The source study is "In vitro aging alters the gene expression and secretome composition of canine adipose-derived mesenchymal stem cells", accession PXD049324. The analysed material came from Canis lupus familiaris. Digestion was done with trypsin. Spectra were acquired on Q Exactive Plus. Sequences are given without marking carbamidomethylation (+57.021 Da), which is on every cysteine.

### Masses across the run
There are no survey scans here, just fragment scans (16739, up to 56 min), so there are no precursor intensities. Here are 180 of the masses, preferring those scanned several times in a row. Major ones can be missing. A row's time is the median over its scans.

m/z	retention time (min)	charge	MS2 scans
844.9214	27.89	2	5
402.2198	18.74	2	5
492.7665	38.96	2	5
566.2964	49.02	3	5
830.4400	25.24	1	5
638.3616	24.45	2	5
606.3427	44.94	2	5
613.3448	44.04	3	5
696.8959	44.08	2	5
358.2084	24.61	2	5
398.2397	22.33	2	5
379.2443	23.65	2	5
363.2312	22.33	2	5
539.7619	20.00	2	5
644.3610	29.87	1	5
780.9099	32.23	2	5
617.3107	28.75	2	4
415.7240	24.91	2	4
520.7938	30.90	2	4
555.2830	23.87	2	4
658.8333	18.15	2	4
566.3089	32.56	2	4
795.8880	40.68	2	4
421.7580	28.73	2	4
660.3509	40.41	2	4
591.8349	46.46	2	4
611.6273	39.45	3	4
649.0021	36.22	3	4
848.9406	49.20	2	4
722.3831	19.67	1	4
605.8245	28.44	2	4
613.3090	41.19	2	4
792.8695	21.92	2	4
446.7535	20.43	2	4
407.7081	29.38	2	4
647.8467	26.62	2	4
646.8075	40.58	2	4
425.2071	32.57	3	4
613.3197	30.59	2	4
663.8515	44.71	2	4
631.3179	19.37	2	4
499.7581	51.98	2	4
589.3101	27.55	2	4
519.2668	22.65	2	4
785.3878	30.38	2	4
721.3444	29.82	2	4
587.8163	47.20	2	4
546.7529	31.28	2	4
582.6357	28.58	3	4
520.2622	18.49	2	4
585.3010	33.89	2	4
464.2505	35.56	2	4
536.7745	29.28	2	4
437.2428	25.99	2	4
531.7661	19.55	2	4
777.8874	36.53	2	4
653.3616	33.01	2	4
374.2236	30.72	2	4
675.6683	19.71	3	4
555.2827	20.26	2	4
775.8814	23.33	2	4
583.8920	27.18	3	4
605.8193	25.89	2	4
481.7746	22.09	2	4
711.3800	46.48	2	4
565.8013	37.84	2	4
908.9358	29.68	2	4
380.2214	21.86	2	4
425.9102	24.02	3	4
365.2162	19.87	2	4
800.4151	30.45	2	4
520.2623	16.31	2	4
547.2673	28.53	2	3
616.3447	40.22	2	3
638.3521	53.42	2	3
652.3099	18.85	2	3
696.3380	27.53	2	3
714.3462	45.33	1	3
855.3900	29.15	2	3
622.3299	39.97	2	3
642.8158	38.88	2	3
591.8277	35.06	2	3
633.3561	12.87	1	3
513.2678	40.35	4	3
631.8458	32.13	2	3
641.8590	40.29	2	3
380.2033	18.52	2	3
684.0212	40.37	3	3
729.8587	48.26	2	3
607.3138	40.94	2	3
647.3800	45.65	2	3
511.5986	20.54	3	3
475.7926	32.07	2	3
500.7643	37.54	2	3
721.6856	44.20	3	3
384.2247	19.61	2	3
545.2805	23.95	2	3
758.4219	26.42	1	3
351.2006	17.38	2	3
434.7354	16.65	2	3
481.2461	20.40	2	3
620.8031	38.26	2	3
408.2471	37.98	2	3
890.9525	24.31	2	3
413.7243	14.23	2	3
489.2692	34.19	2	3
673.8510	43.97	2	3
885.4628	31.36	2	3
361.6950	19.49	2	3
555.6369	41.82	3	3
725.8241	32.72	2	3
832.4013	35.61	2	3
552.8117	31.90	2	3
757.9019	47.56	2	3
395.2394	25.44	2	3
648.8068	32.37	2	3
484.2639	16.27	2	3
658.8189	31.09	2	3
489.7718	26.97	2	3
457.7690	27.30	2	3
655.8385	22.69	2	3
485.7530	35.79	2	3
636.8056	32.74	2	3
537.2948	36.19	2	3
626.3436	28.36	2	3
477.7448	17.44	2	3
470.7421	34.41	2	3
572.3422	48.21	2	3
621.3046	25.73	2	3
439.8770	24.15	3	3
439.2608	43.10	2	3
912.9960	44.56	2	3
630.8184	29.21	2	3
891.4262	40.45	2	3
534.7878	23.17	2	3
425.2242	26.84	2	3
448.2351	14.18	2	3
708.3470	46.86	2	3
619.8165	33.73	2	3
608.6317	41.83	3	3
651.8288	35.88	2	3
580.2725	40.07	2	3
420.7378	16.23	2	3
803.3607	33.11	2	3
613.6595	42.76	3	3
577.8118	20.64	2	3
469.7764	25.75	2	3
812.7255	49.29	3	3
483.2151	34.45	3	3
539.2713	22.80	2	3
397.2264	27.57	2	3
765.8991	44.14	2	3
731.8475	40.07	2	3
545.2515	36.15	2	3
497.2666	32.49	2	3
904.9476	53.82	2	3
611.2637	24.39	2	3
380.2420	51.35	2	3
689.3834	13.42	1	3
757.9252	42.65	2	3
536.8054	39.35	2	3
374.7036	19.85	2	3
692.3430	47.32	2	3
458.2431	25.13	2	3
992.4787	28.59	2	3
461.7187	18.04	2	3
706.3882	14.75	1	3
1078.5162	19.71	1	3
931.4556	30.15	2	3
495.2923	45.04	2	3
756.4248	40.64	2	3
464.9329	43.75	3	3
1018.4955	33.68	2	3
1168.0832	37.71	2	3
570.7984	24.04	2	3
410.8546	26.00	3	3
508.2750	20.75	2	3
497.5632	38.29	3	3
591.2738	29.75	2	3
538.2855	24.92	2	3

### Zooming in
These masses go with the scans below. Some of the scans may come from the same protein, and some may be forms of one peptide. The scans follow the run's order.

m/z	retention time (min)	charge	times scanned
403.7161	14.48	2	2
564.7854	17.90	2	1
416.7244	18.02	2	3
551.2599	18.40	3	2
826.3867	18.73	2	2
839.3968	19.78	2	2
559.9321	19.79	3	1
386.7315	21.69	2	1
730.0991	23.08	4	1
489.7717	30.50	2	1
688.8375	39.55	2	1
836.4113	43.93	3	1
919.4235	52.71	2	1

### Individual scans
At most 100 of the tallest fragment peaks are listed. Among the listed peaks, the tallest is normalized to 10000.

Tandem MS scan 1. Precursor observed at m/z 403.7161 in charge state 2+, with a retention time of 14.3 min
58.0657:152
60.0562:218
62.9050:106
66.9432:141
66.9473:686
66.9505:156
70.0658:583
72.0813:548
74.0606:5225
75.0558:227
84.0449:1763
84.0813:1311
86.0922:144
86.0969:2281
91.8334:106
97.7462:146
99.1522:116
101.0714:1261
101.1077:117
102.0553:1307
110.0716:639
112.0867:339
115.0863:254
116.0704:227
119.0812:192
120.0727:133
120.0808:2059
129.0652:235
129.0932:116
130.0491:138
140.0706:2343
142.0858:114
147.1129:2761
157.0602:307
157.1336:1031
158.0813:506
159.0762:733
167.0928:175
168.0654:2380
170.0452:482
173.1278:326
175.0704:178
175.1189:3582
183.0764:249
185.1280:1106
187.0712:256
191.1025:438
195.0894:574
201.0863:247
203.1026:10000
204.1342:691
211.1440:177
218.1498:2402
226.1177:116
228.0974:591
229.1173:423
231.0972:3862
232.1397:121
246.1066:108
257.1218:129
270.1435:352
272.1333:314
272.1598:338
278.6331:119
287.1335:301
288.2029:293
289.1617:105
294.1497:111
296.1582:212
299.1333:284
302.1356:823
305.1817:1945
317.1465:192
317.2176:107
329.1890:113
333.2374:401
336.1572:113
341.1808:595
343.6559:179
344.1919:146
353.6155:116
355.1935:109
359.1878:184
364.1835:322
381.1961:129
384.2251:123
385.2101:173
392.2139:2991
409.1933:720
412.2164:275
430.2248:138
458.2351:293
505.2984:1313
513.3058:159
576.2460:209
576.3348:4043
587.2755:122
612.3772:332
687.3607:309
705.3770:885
Fragment matches:
147.1129 → y_1
218.1498 → y_2
305.1817 → y_3
392.2139 → y_4
505.2984 → y_5
576.3348 → y_6
705.3770 → y_7
231.0972 → b_2
302.1356 → b_3
687.3607 → y_7-H2O
74.0606 → a_1
203.1026 → a_2
157.0602 → internal-SS-H2O
157.1336 → internal-AL-CO
159.0762 → internal-SA
175.0704 → internal-SS
183.0764 → internal-EA-H2O
185.1280 → internal-AL
201.0863 → internal-EA
228.0974 → internal-SSA-H2O
246.1066 → internal-SSA
272.1598 → internal-ALS
84.0449 → imm(E-H2O)
84.0813 → imm(K-NH3)
86.0969 → imm(L/I)
101.1077 → imm(K)
102.0553 → imm(E)
Peptide call: TEALSSAK
Match confidence: 0.99
Protein: Gelsolin (GSN, A0A8I3P0N3)

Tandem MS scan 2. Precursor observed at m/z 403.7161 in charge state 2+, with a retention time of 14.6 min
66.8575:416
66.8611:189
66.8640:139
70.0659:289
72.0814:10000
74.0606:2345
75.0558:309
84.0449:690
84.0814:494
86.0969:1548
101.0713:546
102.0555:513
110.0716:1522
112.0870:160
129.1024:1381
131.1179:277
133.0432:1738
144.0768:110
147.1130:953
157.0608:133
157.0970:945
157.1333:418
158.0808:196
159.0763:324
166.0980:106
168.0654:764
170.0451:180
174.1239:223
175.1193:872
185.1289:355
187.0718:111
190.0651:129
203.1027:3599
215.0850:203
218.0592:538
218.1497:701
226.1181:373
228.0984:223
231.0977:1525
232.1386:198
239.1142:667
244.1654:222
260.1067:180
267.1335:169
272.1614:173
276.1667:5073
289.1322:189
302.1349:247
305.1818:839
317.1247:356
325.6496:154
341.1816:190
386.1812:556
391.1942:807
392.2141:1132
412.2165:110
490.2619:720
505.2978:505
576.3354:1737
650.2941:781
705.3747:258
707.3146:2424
Same precursor as scan 1 and at about the same time. Shared peaks include scan 1's b_3, y_1, y_2, y_3, y_4, y_5, y_6 and y_7.
Fragment matches:
147.1130 → y_1
218.1497 → y_2
305.1818 → y_3
392.2141 → y_4
505.2978 → y_5
576.3354 → y_6
705.3747 → y_7
231.0977 → b_2
302.1349 → b_3
129.1024 → y_1-H2O
74.0606 → a_1
203.1027 → a_2
272.1614 → internal-ALS
84.0449 → imm(E-H2O)
84.0814 → imm(K-NH3)
86.0969 → imm(L/I)
102.0555 → imm(E)
Peptide call: TEALSSAK
Match confidence: 0.99
Protein: Gelsolin (GSN, A0A8I3P0N3)
Apparently also in the isolation window: VGCVDTR, 2+, precursor 403.69. Ions: b_2 157.0970, y_1 175.1193, y_2 276.1667, y_3 391.1942, y_4 490.2619, y_5 650.2941, y_6 707.3146

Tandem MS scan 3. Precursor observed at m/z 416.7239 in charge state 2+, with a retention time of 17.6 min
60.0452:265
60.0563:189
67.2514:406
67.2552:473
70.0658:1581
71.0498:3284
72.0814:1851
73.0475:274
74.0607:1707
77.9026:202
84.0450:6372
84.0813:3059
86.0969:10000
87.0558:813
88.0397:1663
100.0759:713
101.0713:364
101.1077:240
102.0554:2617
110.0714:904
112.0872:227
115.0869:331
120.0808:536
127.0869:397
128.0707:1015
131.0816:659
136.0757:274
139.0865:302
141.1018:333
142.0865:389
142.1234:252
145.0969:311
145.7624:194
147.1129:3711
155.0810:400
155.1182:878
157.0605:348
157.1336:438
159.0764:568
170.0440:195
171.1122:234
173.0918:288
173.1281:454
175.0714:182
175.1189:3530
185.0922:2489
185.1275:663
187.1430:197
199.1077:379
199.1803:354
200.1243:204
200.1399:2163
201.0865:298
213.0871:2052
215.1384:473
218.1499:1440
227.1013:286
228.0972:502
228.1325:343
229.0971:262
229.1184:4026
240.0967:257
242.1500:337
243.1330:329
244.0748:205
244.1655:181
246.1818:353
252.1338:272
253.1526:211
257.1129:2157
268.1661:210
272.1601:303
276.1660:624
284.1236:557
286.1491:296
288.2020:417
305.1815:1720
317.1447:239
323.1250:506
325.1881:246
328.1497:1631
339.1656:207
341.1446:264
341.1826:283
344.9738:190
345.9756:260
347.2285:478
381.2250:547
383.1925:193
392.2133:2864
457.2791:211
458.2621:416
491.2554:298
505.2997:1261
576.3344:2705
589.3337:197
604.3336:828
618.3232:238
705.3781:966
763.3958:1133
Relative to scan 1, this peptide measures about 26.02 Da heavier. Recurring here: that scan's y_1, y_2, y_3, y_4, y_5, y_6 and y_7. Moved by the same mass: that scan's b_2 to 257.1129, b_3 to 328.1497.
Fragment matches:
147.1129 → y_1
218.1499 → y_2
305.1815 → y_3
392.2133 → y_4
505.2997 → y_5
253.1526 → y_5++
576.3344 → y_6
705.3781 → y_7
128.0707 → b_1
257.1129 → b_2
328.1497 → b_3
200.1399 → y_2-H2O
100.0759 → a_1
229.1184 → a_2
272.1601 → internal-ALS
60.0452 → imm(S)
74.0607 → imm(T)
84.0450 → imm(E-H2O)
84.0813 → imm(K-NH3)
86.0969 → imm(L/I)
101.1077 → imm(K)
102.0554 → imm(E)
Peptide call: (+26)-TEALSSAK
Match confidence: 0.90
Protein: Gelsolin (GSN, A0A8I3P0N3)

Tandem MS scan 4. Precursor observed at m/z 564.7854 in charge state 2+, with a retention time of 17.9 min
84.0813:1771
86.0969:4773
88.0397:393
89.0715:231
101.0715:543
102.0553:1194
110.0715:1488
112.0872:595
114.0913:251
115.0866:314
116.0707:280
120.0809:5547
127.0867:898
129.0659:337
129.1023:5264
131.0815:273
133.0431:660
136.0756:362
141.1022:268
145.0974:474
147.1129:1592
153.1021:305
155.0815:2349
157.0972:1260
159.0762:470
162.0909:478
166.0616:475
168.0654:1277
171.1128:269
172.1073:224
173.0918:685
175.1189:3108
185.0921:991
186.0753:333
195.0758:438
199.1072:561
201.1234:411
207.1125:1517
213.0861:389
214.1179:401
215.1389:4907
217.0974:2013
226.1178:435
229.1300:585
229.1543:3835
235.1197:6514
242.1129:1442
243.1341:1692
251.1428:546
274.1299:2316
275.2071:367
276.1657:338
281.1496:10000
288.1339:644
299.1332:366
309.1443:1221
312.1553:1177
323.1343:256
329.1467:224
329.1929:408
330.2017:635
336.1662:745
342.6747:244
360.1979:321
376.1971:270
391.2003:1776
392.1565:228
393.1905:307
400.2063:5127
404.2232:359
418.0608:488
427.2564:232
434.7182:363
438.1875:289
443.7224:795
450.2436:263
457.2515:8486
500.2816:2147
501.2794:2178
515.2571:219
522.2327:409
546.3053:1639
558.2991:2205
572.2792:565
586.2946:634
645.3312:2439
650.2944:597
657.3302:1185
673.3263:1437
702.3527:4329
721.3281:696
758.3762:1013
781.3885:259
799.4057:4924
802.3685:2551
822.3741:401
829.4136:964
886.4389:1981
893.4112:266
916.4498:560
Fragment matches:
175.1189 → y_1
276.1657 → y_2
404.2232 → y_4
501.2794 → y_5
558.2991 → y_6
645.3312 → y_7
702.3527 → y_8
799.4057 → y_9
400.2063 → y_9++
886.4389 → y_10
443.7224 → y_10++
243.1341 → b_2
329.1929 → y_3-H2O
342.6747 → y_8-H2O++
781.3885 → y_9-H2O
391.2003 → y_9-H2O++
434.7182 → y_10-H2O++
312.1553 → b_3-H2O
102.0553 → a_1
215.1389 → a_2
226.1178 → internal-PGA
242.1129 → internal-SPG
299.1332 → internal-PGSG
329.1467 → internal-SPGS
86.0969 → imm(L/I)
112.0872 → imm(R-NH3)
Peptide call: ELSPGSGPGATR
Match confidence: 0.99
Protein: Protein 4.1 (EPB41L2, A0A8C0Q4T3)

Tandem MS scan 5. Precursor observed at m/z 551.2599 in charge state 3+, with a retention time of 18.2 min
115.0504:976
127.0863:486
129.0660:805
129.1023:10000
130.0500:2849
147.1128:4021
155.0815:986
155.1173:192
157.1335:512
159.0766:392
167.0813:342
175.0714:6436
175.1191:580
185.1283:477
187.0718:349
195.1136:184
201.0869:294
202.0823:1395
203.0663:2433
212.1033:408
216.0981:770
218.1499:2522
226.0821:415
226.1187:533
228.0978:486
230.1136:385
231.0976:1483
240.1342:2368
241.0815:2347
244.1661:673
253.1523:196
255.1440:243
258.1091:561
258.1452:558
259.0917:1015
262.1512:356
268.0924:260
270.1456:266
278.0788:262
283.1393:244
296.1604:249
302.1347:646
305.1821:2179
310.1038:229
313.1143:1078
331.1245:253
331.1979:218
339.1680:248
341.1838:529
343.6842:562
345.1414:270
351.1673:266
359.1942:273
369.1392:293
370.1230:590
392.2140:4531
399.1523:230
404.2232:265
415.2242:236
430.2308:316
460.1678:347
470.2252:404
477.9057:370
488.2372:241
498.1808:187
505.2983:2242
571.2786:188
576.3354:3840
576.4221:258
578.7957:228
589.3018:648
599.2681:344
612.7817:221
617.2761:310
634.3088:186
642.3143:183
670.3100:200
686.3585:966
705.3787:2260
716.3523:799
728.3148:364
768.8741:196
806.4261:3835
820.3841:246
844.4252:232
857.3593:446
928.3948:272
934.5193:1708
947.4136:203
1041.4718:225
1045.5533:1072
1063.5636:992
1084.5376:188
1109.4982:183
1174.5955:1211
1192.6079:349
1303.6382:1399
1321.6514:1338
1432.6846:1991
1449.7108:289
Against scan 1, the neutral mass is about 845.34 Da heavier. The peaks in common include that scan's y_1, y_2, y_3, y_4, y_5, y_6 and y_7.
Fragment matches:
147.1128 → y_1
218.1499 → y_2
305.1821 → y_3
392.2140 → y_4
505.2983 → y_5
253.1523 → y_5++
576.3354 → y_6
705.3787 → y_7
806.4261 → y_8
934.5193 → y_9
1063.5636 → y_10
1192.6079 → y_11
1321.6514 → y_12
1449.7108 → y_13
768.8741 → y_14++
203.0663 → b_2
331.1245 → b_3
460.1678 → b_4
129.1023 → y_1-H2O
1045.5533 → y_10-H2O
1174.5955 → y_11-H2O
1303.6382 → y_12-H2O
1432.6846 → y_13-NH3
716.3523 → y_13-H2O++
313.1143 → b_3-H2O
175.0714 → a_2
157.1335 → internal-AL-CO
159.0766 → internal-SA
185.1283 → internal-AL
201.0869 → internal-EA
216.0981 → internal-SQ
230.1136 → internal-QE-CO
231.0976 → internal-TE
240.1342 → internal-EK-H2O
241.0815 → internal-EE-H2O
258.1091 → internal-QE
258.1452 → internal-EK
259.0917 → internal-EE
302.1347 → internal-TEA
341.1838 → internal-EKT-H2O
345.1414 → internal-SQE
359.1942 → internal-EKT
430.2308 → internal-KTEA
488.2372 → internal-EEKT
Peptide call: DSQEEEKTEALSSAK
Match confidence: 0.99
Protein: Gelsolin (GSN, A0A8I3P0N3)

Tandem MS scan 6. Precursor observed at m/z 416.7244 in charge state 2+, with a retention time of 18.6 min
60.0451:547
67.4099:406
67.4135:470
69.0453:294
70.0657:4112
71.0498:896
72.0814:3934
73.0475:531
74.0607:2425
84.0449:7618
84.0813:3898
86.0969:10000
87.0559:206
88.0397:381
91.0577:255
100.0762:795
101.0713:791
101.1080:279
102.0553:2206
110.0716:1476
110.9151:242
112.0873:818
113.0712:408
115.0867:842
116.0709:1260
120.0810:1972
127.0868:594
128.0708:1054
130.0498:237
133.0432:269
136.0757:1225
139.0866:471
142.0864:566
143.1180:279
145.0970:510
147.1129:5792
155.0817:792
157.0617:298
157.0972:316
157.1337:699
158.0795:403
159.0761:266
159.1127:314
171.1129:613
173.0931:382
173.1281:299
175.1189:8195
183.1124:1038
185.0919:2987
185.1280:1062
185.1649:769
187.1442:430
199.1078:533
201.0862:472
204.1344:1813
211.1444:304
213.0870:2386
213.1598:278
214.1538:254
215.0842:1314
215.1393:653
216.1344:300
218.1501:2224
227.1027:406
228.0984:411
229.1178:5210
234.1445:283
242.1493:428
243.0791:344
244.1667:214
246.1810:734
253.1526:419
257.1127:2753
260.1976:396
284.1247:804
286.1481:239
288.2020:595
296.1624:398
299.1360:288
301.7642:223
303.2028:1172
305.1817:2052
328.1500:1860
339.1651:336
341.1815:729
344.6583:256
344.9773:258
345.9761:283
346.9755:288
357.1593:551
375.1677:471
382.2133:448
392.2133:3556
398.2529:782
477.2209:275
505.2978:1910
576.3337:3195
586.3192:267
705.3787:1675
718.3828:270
The same precursor as scan 3. The peaks in common include that scan's y_1, y_2, y_3, y_4, y_5, y_5++, y_6 and y_7.
Fragment matches:
147.1129 → y_1
218.1501 → y_2
305.1817 → y_3
392.2133 → y_4
505.2978 → y_5
253.1526 → y_5++
576.3337 → y_6
705.3787 → y_7
128.0708 → b_1
257.1127 → b_2
328.1500 → b_3
100.0762 → a_1
229.1178 → a_2
60.0451 → imm(S)
74.0607 → imm(T)
84.0449 → imm(E-H2O)
84.0813 → imm(K-NH3)
86.0969 → imm(L/I)
101.1080 → imm(K)
102.0553 → imm(E)
Peptide call: (+26)-TEALSSAK
Match confidence: 0.85
Lower-ranked matches: something unlisted (0.15)
Protein: Gelsolin (GSN, A0A8I3P0N3)

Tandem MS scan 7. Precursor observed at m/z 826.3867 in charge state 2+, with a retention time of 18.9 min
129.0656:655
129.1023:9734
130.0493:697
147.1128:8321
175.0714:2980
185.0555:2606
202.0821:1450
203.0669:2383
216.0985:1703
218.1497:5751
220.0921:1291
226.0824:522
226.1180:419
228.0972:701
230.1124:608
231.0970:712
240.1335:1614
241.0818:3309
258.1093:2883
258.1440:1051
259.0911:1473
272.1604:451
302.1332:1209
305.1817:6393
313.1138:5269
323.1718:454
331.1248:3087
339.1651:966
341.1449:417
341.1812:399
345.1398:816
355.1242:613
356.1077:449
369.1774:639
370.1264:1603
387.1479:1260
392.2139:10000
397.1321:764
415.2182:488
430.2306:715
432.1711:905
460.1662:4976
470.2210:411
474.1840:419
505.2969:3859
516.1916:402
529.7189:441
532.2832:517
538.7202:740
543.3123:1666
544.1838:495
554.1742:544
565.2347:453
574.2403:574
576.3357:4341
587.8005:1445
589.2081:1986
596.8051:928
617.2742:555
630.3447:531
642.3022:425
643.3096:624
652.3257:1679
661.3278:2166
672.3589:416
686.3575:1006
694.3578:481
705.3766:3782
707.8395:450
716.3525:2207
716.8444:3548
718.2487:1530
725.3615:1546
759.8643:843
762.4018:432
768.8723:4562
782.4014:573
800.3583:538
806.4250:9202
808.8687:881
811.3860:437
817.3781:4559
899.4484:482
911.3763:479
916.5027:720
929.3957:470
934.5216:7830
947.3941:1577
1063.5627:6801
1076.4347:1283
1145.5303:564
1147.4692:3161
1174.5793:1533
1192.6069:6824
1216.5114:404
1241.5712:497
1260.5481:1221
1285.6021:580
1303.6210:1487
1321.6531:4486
Same neutral mass as scan 5, in a different charge state. Recurring here: scan 5's y_6, y_7, y_8, y_9, y_10, y_11, y_12 and y_14++.
Fragment matches:
147.1128 → y_1
218.1497 → y_2
305.1817 → y_3
392.2139 → y_4
505.2969 → y_5
576.3357 → y_6
705.3766 → y_7
806.4250 → y_8
934.5216 → y_9
1063.5627 → y_10
532.2832 → y_10++
1192.6069 → y_11
596.8051 → y_11++
1321.6531 → y_12
661.3278 → y_12++
725.3615 → y_13++
768.8723 → y_14++
203.0669 → b_2
331.1248 → b_3
460.1662 → b_4
589.2081 → b_5
718.2487 → b_6
947.3941 → b_8
1076.4347 → b_9
538.7202 → b_9++
1147.4692 → b_10
574.2403 → b_10++
1260.5481 → b_11
129.1023 → y_1-H2O
916.5027 → y_9-H2O
587.8005 → y_11-H2O++
652.3257 → y_12-H2O++
716.3525 → y_13-H2O++
716.8444 → y_13-NH3++
759.8643 → y_14-H2O++
185.0555 → b_2-H2O
313.1138 → b_3-H2O
529.7189 → b_9-H2O++
565.2347 → b_10-H2O++
175.0714 → a_2
432.1711 → a_4
817.3781 → precursor-H2O++
216.0985 → internal-SQ
230.1124 → internal-QE-CO
231.0970 → internal-TE
240.1335 → internal-EK-H2O
241.0818 → internal-EE-H2O
258.1093 → internal-QE
258.1440 → internal-EK
259.0911 → internal-EE
272.1604 → internal-ALS
302.1332 → internal-TEA
345.1398 → internal-SQE
387.1479 → internal-QEE
415.2182 → internal-TEAL
430.2306 → internal-KTEA
474.1840 → internal-SQEE
516.1916 → internal-QEEE
Peptide call: DSQEEEKTEALSSAK
Match confidence: 0.99
Protein: Gelsolin (GSN, A0A8I3P0N3)

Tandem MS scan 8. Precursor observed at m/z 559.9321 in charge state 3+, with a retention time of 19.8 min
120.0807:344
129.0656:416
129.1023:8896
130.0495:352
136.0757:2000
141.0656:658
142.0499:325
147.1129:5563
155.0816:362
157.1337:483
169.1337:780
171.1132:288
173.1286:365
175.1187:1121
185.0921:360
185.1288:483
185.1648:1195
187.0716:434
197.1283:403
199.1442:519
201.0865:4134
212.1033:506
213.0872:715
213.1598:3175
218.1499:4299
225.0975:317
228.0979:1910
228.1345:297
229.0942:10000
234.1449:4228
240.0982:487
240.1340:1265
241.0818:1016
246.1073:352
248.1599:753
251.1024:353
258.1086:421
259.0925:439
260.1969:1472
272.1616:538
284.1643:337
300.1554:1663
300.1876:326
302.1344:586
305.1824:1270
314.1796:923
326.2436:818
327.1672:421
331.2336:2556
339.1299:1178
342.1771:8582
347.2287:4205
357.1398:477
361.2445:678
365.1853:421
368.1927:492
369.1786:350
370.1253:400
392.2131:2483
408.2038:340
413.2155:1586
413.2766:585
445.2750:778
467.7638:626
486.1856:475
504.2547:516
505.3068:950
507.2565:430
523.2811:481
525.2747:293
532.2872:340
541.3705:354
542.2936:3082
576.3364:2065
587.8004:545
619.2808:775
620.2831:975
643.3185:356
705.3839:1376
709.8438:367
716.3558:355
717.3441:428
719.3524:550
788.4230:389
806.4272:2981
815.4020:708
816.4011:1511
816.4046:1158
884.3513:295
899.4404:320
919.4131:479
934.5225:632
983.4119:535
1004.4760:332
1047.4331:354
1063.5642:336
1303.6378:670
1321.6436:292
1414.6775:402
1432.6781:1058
Compared with scan 7, this peptide measures about 26.02 Da heavier. Shared peaks include scan 7's y_4, y_6, y_7, y_8, y_9, y_10, y_10++ and y_12. Moved by the same mass: scan 7's b_3 to 357.1398, b_4 to 486.1856.
Fragment matches:
147.1129 → y_1
218.1499 → y_2
305.1824 → y_3
392.2131 → y_4
576.3364 → y_6
705.3839 → y_7
806.4272 → y_8
934.5225 → y_9
467.7638 → y_9++
1063.5642 → y_10
532.2872 → y_10++
1321.6436 → y_12
142.0499 → b_1
357.1398 → b_3
486.1856 → b_4
129.1023 → y_1-H2O
788.4230 → y_8-H2O
523.2811 → y_10-H2O++
587.8004 → y_11-H2O++
1303.6378 → y_12-H2O
1432.6781 → y_13-NH3
716.3558 → y_13-H2O++
339.1299 → b_3-H2O
201.0865 → a_2
228.0979 → internal-SSA-H2O
246.1073 → internal-SSA
272.1616 → internal-ALS
302.1344 → internal-TEA
Peptide call: (+26)-DSQEEEKTEALSSAK
Match confidence: 0.85
Lower-ranked matches: something unlisted (0.15)
Protein: Gelsolin (GSN, A0A8I3P0N3)

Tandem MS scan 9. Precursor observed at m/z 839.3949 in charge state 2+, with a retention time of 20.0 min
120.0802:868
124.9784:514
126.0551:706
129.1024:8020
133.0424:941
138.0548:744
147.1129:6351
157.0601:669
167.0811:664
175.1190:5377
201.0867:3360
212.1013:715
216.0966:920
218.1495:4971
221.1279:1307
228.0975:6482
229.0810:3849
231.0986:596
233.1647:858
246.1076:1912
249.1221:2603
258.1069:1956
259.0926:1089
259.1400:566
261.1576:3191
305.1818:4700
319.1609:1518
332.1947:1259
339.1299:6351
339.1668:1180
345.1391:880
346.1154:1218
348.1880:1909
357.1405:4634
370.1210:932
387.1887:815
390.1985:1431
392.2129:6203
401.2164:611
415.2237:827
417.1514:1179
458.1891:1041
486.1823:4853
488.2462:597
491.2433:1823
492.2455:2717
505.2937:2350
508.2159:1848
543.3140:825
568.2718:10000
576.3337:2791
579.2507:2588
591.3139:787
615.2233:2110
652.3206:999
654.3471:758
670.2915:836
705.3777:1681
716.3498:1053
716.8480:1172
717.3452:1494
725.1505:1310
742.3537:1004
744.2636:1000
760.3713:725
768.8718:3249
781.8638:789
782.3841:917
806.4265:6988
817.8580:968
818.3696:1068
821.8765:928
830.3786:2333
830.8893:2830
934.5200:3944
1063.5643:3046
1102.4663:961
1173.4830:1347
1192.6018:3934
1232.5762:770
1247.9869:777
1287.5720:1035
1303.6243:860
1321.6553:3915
The same neutral mass as scan 8, in a different charge state and at about the same time. Shared peaks include that scan's y_3, y_4, y_6, y_7, y_8, y_9, y_10 and y_12.
Fragment matches:
147.1129 → y_1
218.1495 → y_2
305.1818 → y_3
392.2129 → y_4
505.2937 → y_5
576.3337 → y_6
705.3777 → y_7
806.4265 → y_8
934.5200 → y_9
1063.5643 → y_10
1192.6018 → y_11
1321.6553 → y_12
768.8718 → y_14++
229.0810 → b_2
357.1405 → b_3
486.1823 → b_4
615.2233 → b_5
744.2636 → b_6
1173.4830 → b_10
129.1024 → y_1-H2O
1303.6243 → y_12-H2O
652.3206 → y_12-H2O++
716.3498 → y_13-H2O++
716.8480 → y_13-NH3++
339.1299 → b_3-H2O
201.0867 → a_2
458.1891 → a_4
830.3786 → precursor-H2O++
830.8893 → precursor-NH3++
216.0966 → internal-SQ
228.0975 → internal-SSA-H2O
231.0986 → internal-TE
246.1076 → internal-SSA
258.1069 → internal-QE
259.0926 → internal-EE
345.1391 → internal-SQE
387.1887 → internal-EEK
717.3452 → y_13-NH3++ isotope
Peptide call: (+26)-DSQEEEKTEALSSAK
Match confidence: 0.90
Protein: Gelsolin (GSN, A0A8I3P0N3)

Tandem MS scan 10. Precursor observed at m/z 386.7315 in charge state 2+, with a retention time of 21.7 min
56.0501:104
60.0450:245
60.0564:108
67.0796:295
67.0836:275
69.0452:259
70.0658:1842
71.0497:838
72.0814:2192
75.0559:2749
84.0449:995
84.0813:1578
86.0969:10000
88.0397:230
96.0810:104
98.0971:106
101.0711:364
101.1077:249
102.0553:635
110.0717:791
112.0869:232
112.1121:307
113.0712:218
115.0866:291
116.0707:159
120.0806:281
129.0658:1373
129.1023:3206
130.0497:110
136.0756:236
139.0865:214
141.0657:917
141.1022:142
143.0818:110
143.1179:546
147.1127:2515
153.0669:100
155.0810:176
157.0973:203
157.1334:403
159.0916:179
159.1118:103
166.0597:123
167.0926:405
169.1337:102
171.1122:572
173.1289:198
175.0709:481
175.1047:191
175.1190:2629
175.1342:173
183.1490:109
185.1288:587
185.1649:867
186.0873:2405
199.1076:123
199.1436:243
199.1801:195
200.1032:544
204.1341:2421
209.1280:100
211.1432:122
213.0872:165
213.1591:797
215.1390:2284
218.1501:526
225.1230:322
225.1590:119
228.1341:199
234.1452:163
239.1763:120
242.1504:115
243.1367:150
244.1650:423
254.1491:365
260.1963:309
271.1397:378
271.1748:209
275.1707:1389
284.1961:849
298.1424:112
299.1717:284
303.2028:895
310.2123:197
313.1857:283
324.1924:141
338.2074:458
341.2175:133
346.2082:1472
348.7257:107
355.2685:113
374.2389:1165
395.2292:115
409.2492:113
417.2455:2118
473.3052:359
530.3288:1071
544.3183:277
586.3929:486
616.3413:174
Fragment matches:
147.1127 → y_1
218.1501 → y_2
275.1707 → y_3
346.2082 → y_4
417.2455 → y_5
209.1280 → y_5++
530.3288 → y_6
243.1367 → b_2
129.1023 → y_1-H2O
225.1230 → b_2-H2O
338.2074 → b_3-H2O
102.0553 → a_1
215.1390 → a_2
200.1032 → internal-AAG
271.1397 → internal-AAGA
313.1857 → internal-LAAG
84.0449 → imm(E-H2O)
84.0813 → imm(K-NH3)
86.0969 → imm(L/I)
101.1077 → imm(K)
Peptide call: ELLAAGAK
Match confidence: 0.99
Protein: Probable carboxypeptidase X1 (CPXM1, A0A8C0MCC7)
Apparently also in the isolation window: GQLVAVGK, 2+, precursor 386.24. Ions: b_2 186.0873, y_2 204.1341, b_3 299.1717, y_3 303.2028, y_4 374.2389, y_5 473.3052, y_6 586.3929

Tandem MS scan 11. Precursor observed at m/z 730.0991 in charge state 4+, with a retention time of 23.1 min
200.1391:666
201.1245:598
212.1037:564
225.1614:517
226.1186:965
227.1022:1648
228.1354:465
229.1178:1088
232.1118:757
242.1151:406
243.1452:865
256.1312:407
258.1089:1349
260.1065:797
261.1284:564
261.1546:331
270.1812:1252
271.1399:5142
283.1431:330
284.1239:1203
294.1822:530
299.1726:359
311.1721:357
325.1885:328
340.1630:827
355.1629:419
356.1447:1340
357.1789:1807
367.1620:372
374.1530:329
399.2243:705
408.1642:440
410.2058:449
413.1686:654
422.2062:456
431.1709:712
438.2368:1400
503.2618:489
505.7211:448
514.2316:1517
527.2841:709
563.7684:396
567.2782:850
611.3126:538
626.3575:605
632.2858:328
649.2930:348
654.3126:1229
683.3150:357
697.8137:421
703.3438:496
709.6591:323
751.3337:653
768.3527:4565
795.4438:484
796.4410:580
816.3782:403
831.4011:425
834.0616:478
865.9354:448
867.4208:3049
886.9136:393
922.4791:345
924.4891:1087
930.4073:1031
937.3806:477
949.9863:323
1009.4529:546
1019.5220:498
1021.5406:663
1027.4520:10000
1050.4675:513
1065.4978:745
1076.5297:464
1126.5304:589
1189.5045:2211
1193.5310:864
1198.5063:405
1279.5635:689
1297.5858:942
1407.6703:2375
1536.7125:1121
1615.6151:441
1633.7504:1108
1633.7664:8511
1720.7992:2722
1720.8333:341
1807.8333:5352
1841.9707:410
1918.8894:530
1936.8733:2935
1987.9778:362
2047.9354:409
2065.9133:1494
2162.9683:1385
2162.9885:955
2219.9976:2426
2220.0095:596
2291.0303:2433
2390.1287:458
Fragment matches:
503.2618 → y_4
703.3438 → y_6
831.4011 → y_7
1065.4978 → y_9
611.3126 → y_10++
1407.6703 → y_12
1536.7125 → y_13
1633.7664 → y_14
1720.7992 → y_15
1807.8333 → y_16
1936.8733 → y_17
2065.9133 → y_18
2162.9683 → y_19
2219.9976 → y_20
2291.0303 → y_21
2390.1287 → y_22
270.1812 → b_3
399.2243 → b_4
527.2841 → b_5
626.3575 → b_6
1918.8894 → y_17-H2O
2047.9354 → y_18-H2O
226.1186 → internal-AGP
228.1354 → internal-VAG
284.1239 → internal-GPE
299.1726 → internal-QVA
325.1885 → internal-VAGP
355.1629 → internal-AGPE
356.1447 → internal-PEE
357.1789 → internal-VEQ
413.1686 → internal-GPEE
Peptide call: AVVEQVAGPEESSPEGERPHQAEAQER picked at isotope +1
Match confidence: 0.99
Protein: Protein 4.1 (EPB41L2, A0A8C0Q4T3)

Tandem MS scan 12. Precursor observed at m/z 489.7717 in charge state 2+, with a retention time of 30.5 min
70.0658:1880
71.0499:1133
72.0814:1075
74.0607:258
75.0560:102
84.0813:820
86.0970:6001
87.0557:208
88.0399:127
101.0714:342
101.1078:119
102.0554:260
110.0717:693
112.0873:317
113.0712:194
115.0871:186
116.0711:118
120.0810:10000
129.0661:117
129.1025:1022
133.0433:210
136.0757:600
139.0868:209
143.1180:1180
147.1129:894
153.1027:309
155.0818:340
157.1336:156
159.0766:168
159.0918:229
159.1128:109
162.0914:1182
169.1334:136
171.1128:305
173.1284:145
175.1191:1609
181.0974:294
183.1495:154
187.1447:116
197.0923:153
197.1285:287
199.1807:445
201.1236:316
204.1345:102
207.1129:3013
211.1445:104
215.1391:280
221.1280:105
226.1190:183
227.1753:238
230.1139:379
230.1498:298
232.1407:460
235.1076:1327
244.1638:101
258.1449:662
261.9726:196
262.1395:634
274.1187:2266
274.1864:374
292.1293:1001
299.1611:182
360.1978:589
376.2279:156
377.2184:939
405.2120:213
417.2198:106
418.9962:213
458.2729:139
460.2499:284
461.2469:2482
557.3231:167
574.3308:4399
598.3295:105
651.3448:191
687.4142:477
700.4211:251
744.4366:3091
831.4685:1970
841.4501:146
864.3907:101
Fragment matches:
175.1191 → y_1
232.1407 → y_2
360.1978 → y_3
461.2469 → y_4
574.3308 → y_5
687.4142 → y_6
744.4366 → y_7
831.4685 → y_8
235.1076 → b_2
292.1293 → b_3
405.2120 → b_4
274.1187 → b_3-H2O
207.1129 → a_2
377.2184 → a_4
143.1180 → internal-GI-CO
171.1128 → internal-GI
187.1447 → internal-IT-CO
197.1285 → internal-IT-H2O
199.1807 → internal-II-CO
215.1391 → internal-IT
227.1753 → internal-II
230.1139 → internal-TQ
258.1449 → internal-SGI
74.0607 → imm(T)
86.0970 → imm(L/I)
101.0714 → imm(Q)
112.0873 → imm(R-NH3)
120.0810 → imm(F)
Peptide call: FSGIITQGR
Match confidence: 0.99
Protein: Probable carboxypeptidase X1 (CPXM1, A0A8C0MCC7)

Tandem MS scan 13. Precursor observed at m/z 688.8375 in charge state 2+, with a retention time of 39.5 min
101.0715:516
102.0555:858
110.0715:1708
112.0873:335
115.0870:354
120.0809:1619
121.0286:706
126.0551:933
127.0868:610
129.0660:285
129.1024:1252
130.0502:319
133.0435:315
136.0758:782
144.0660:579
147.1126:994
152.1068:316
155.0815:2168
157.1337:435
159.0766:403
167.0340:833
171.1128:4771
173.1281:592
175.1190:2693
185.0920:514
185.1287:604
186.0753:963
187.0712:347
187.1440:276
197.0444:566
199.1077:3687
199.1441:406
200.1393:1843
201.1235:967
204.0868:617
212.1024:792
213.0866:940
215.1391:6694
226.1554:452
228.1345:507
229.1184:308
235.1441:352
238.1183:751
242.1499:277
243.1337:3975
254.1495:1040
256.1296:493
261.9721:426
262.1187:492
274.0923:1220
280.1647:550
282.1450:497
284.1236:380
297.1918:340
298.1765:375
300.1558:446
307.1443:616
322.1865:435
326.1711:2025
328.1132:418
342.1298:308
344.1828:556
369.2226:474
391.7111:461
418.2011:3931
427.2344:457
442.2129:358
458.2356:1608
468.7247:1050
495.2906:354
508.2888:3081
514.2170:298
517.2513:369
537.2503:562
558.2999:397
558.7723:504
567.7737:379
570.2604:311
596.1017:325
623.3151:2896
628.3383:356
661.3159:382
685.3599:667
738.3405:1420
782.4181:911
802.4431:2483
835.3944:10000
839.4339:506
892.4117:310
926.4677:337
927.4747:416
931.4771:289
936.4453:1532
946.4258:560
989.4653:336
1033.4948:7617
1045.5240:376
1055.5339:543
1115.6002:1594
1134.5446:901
Fragment matches:
175.1190 → y_1
322.1865 → y_2
508.2888 → y_4
623.3151 → y_5
738.3405 → y_6
835.3944 → y_7
418.2011 → y_7++
936.4453 → y_8
468.7247 → y_8++
1033.4948 → y_9
517.2513 → y_9++
1134.5446 → y_10
567.7737 → y_10++
243.1337 → b_2
344.1828 → b_3
558.7723 → y_10-H2O++
326.1711 → b_3-H2O
102.0555 → a_1
215.1391 → a_2
171.1128 → internal-TP-CO
185.0920 → internal-PD-CO
199.1077 → internal-TP
213.0866 → internal-PD
282.1450 → internal-TPT-H2O
300.1558 → internal-TPT
328.1132 → internal-PDD
514.2170 → internal-PDDSV
112.0873 → imm(R-NH3)
120.0809 → imm(F)
Peptide call: ELTPTPDDSVFR
Match confidence: 0.99
Protein: Probable carboxypeptidase X1 (CPXM1, A0A8C0MCC7)
Apparently also in the isolation window: GEPGVLGAPGTAGASGPGGLPGER, 3+, precursor 687.68. Ions: b_2 187.0712, b_3 284.1236, y_4 458.2356, y_6 628.3383, y_7 685.3599, y_8 782.4181, y_9 839.4339, y_10 926.4677

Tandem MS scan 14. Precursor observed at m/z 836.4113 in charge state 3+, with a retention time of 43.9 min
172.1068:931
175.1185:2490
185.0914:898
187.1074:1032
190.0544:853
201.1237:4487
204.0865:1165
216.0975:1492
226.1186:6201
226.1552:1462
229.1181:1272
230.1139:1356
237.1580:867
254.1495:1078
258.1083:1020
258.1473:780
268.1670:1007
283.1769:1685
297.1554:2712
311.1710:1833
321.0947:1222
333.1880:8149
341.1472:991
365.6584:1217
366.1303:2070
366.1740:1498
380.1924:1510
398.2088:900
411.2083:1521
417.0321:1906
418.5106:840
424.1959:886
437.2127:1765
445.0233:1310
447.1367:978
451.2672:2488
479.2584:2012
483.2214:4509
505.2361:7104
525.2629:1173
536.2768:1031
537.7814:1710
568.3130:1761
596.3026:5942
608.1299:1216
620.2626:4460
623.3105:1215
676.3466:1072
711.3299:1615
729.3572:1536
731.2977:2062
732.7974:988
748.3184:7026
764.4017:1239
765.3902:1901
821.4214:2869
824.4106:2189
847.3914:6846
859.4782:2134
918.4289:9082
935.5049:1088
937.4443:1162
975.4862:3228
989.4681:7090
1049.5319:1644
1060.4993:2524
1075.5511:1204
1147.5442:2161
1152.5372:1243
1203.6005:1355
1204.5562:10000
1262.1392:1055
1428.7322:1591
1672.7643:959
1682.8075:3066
Fragment matches:
175.1185 → y_1
333.1880 → y_3
505.2361 → y_5
620.2626 → y_6
748.3184 → y_7
847.3914 → y_8
424.1959 → y_8++
918.4289 → y_9
989.4681 → y_10
1060.4993 → y_11
1147.5442 → y_12
1204.5562 → y_13
729.3572 → y_16++
1682.8075 → y_19
229.1181 → b_2
525.2629 → b_6
711.3299 → b_8
824.4106 → b_9
1049.5319 → b_12
1203.6005 → b_14
216.0975 → y_4-NH3++
731.2977 → y_7-NH3
365.6584 → y_7-H2O++
201.1237 → a_2
226.1186 → internal-PGA
230.1139 → internal-SAA
254.1495 → internal-PGV
258.1083 → internal-AGE
268.1670 → internal-LPG
297.1554 → internal-PGAA
311.1710 → internal-GPGV
380.1924 → internal-PAGPG
479.2584 → internal-PAGPGV
483.2214 → internal-PGAAGE
Peptide call: DLPGAAGELPAGPGVGSAAAVQDGDGTR picked at isotope +1
Match confidence: 0.99
Protein: Protein 4.1 (EPB41L2, A0A8C0Q4T3)

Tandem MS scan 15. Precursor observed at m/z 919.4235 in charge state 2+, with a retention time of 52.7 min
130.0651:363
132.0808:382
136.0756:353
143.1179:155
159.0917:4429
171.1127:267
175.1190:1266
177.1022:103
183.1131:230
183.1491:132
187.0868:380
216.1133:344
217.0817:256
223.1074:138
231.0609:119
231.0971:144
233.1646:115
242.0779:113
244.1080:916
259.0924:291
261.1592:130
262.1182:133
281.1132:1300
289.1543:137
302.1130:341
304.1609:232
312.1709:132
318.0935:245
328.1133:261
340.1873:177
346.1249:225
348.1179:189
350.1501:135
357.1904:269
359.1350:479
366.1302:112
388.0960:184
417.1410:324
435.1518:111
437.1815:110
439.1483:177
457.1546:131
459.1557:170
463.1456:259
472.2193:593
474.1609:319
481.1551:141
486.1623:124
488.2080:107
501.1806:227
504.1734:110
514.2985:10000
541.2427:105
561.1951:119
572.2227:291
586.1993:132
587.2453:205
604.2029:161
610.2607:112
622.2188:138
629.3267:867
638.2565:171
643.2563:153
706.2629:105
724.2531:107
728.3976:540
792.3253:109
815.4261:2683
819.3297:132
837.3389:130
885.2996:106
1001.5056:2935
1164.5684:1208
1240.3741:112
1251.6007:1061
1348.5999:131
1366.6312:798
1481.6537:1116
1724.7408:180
Fragment matches:
175.1190 → y_1
304.1609 → y_2
514.2985 → y_4
629.3267 → y_5
728.3976 → y_6
815.4261 → y_7
1001.5056 → y_8
1164.5684 → y_9
1251.6007 → y_10
1366.6312 → y_11
1481.6537 → y_12
1724.7408 → y_14
171.1127 → b_2
357.1904 → b_3
472.2193 → b_4
587.2453 → b_5
837.3389 → b_7
819.3297 → b_7-H2O
143.1179 → a_2
216.1133 → internal-GW-CO
231.0609 → internal-DD
244.1080 → internal-GW
302.1130 → internal-WD
318.0935 → internal-DDS
340.1873 → internal-PLE
348.1179 → internal-DSY-H2O
350.1501 → internal-YW
359.1350 → internal-GWD
366.1302 → internal-DSY
417.1410 → internal-WDD
437.1815 → internal-SYW
474.1609 → internal-GWDD
481.1551 → internal-DDSY
504.1734 → internal-WDDS
136.0756 → imm(Y)
159.0917 → imm(W)
Peptide call: LGWDDSYWSVDPLER
Match confidence: 0.99
Protein: Gelsolin (GSN, A0A8I3P0N3)

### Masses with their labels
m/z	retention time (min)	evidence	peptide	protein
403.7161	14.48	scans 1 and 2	TEALSSAK	GSN
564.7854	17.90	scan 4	ELSPGSGPGATR	EPB41L2
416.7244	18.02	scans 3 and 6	(+26)-TEALSSAK	GSN
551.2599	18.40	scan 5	DSQEEEKTEALSSAK	GSN
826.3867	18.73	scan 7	DSQEEEKTEALSSAK	GSN
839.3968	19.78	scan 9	(+26)-DSQEEEKTEALSSAK	GSN
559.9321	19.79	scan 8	(+26)-DSQEEEKTEALSSAK	GSN
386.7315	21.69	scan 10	ELLAAGAK	CPXM1
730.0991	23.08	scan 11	AVVEQVAGPEESSPEGERPHQAEAQER picked at isotope +1	EPB41L2
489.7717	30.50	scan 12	FSGIITQGR	CPXM1
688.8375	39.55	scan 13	ELTPTPDDSVFR	CPXM1
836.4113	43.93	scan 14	DLPGAAGELPAGPGVGSAAAVQDGDGTR picked at isotope +1	EPB41L2
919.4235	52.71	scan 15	LGWDDSYWSVDPLER	GSN

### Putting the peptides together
- Scans 1, 2, 3, 5, 6, 7, 8, 9 and 15: 3 peptides of Gelsolin (GSN, A0A8I3P0N3). These scans cover residues 803-817 and 850-864 of its 871 residues.
- Scans 4, 11 and 14: 3 peptides of Protein 4.1 (EPB41L2, A0A8C0Q4T3). These scans cover residues 162-188, 615-642 and 868-879 of its 1161 residues.
- Scans 10, 12 and 13: 3 peptides of Probable carboxypeptidase X1 (CPXM1, A0A8C0MCC7). These scans cover residues 186-194, 521-532 and 712-719 of its 736 residues.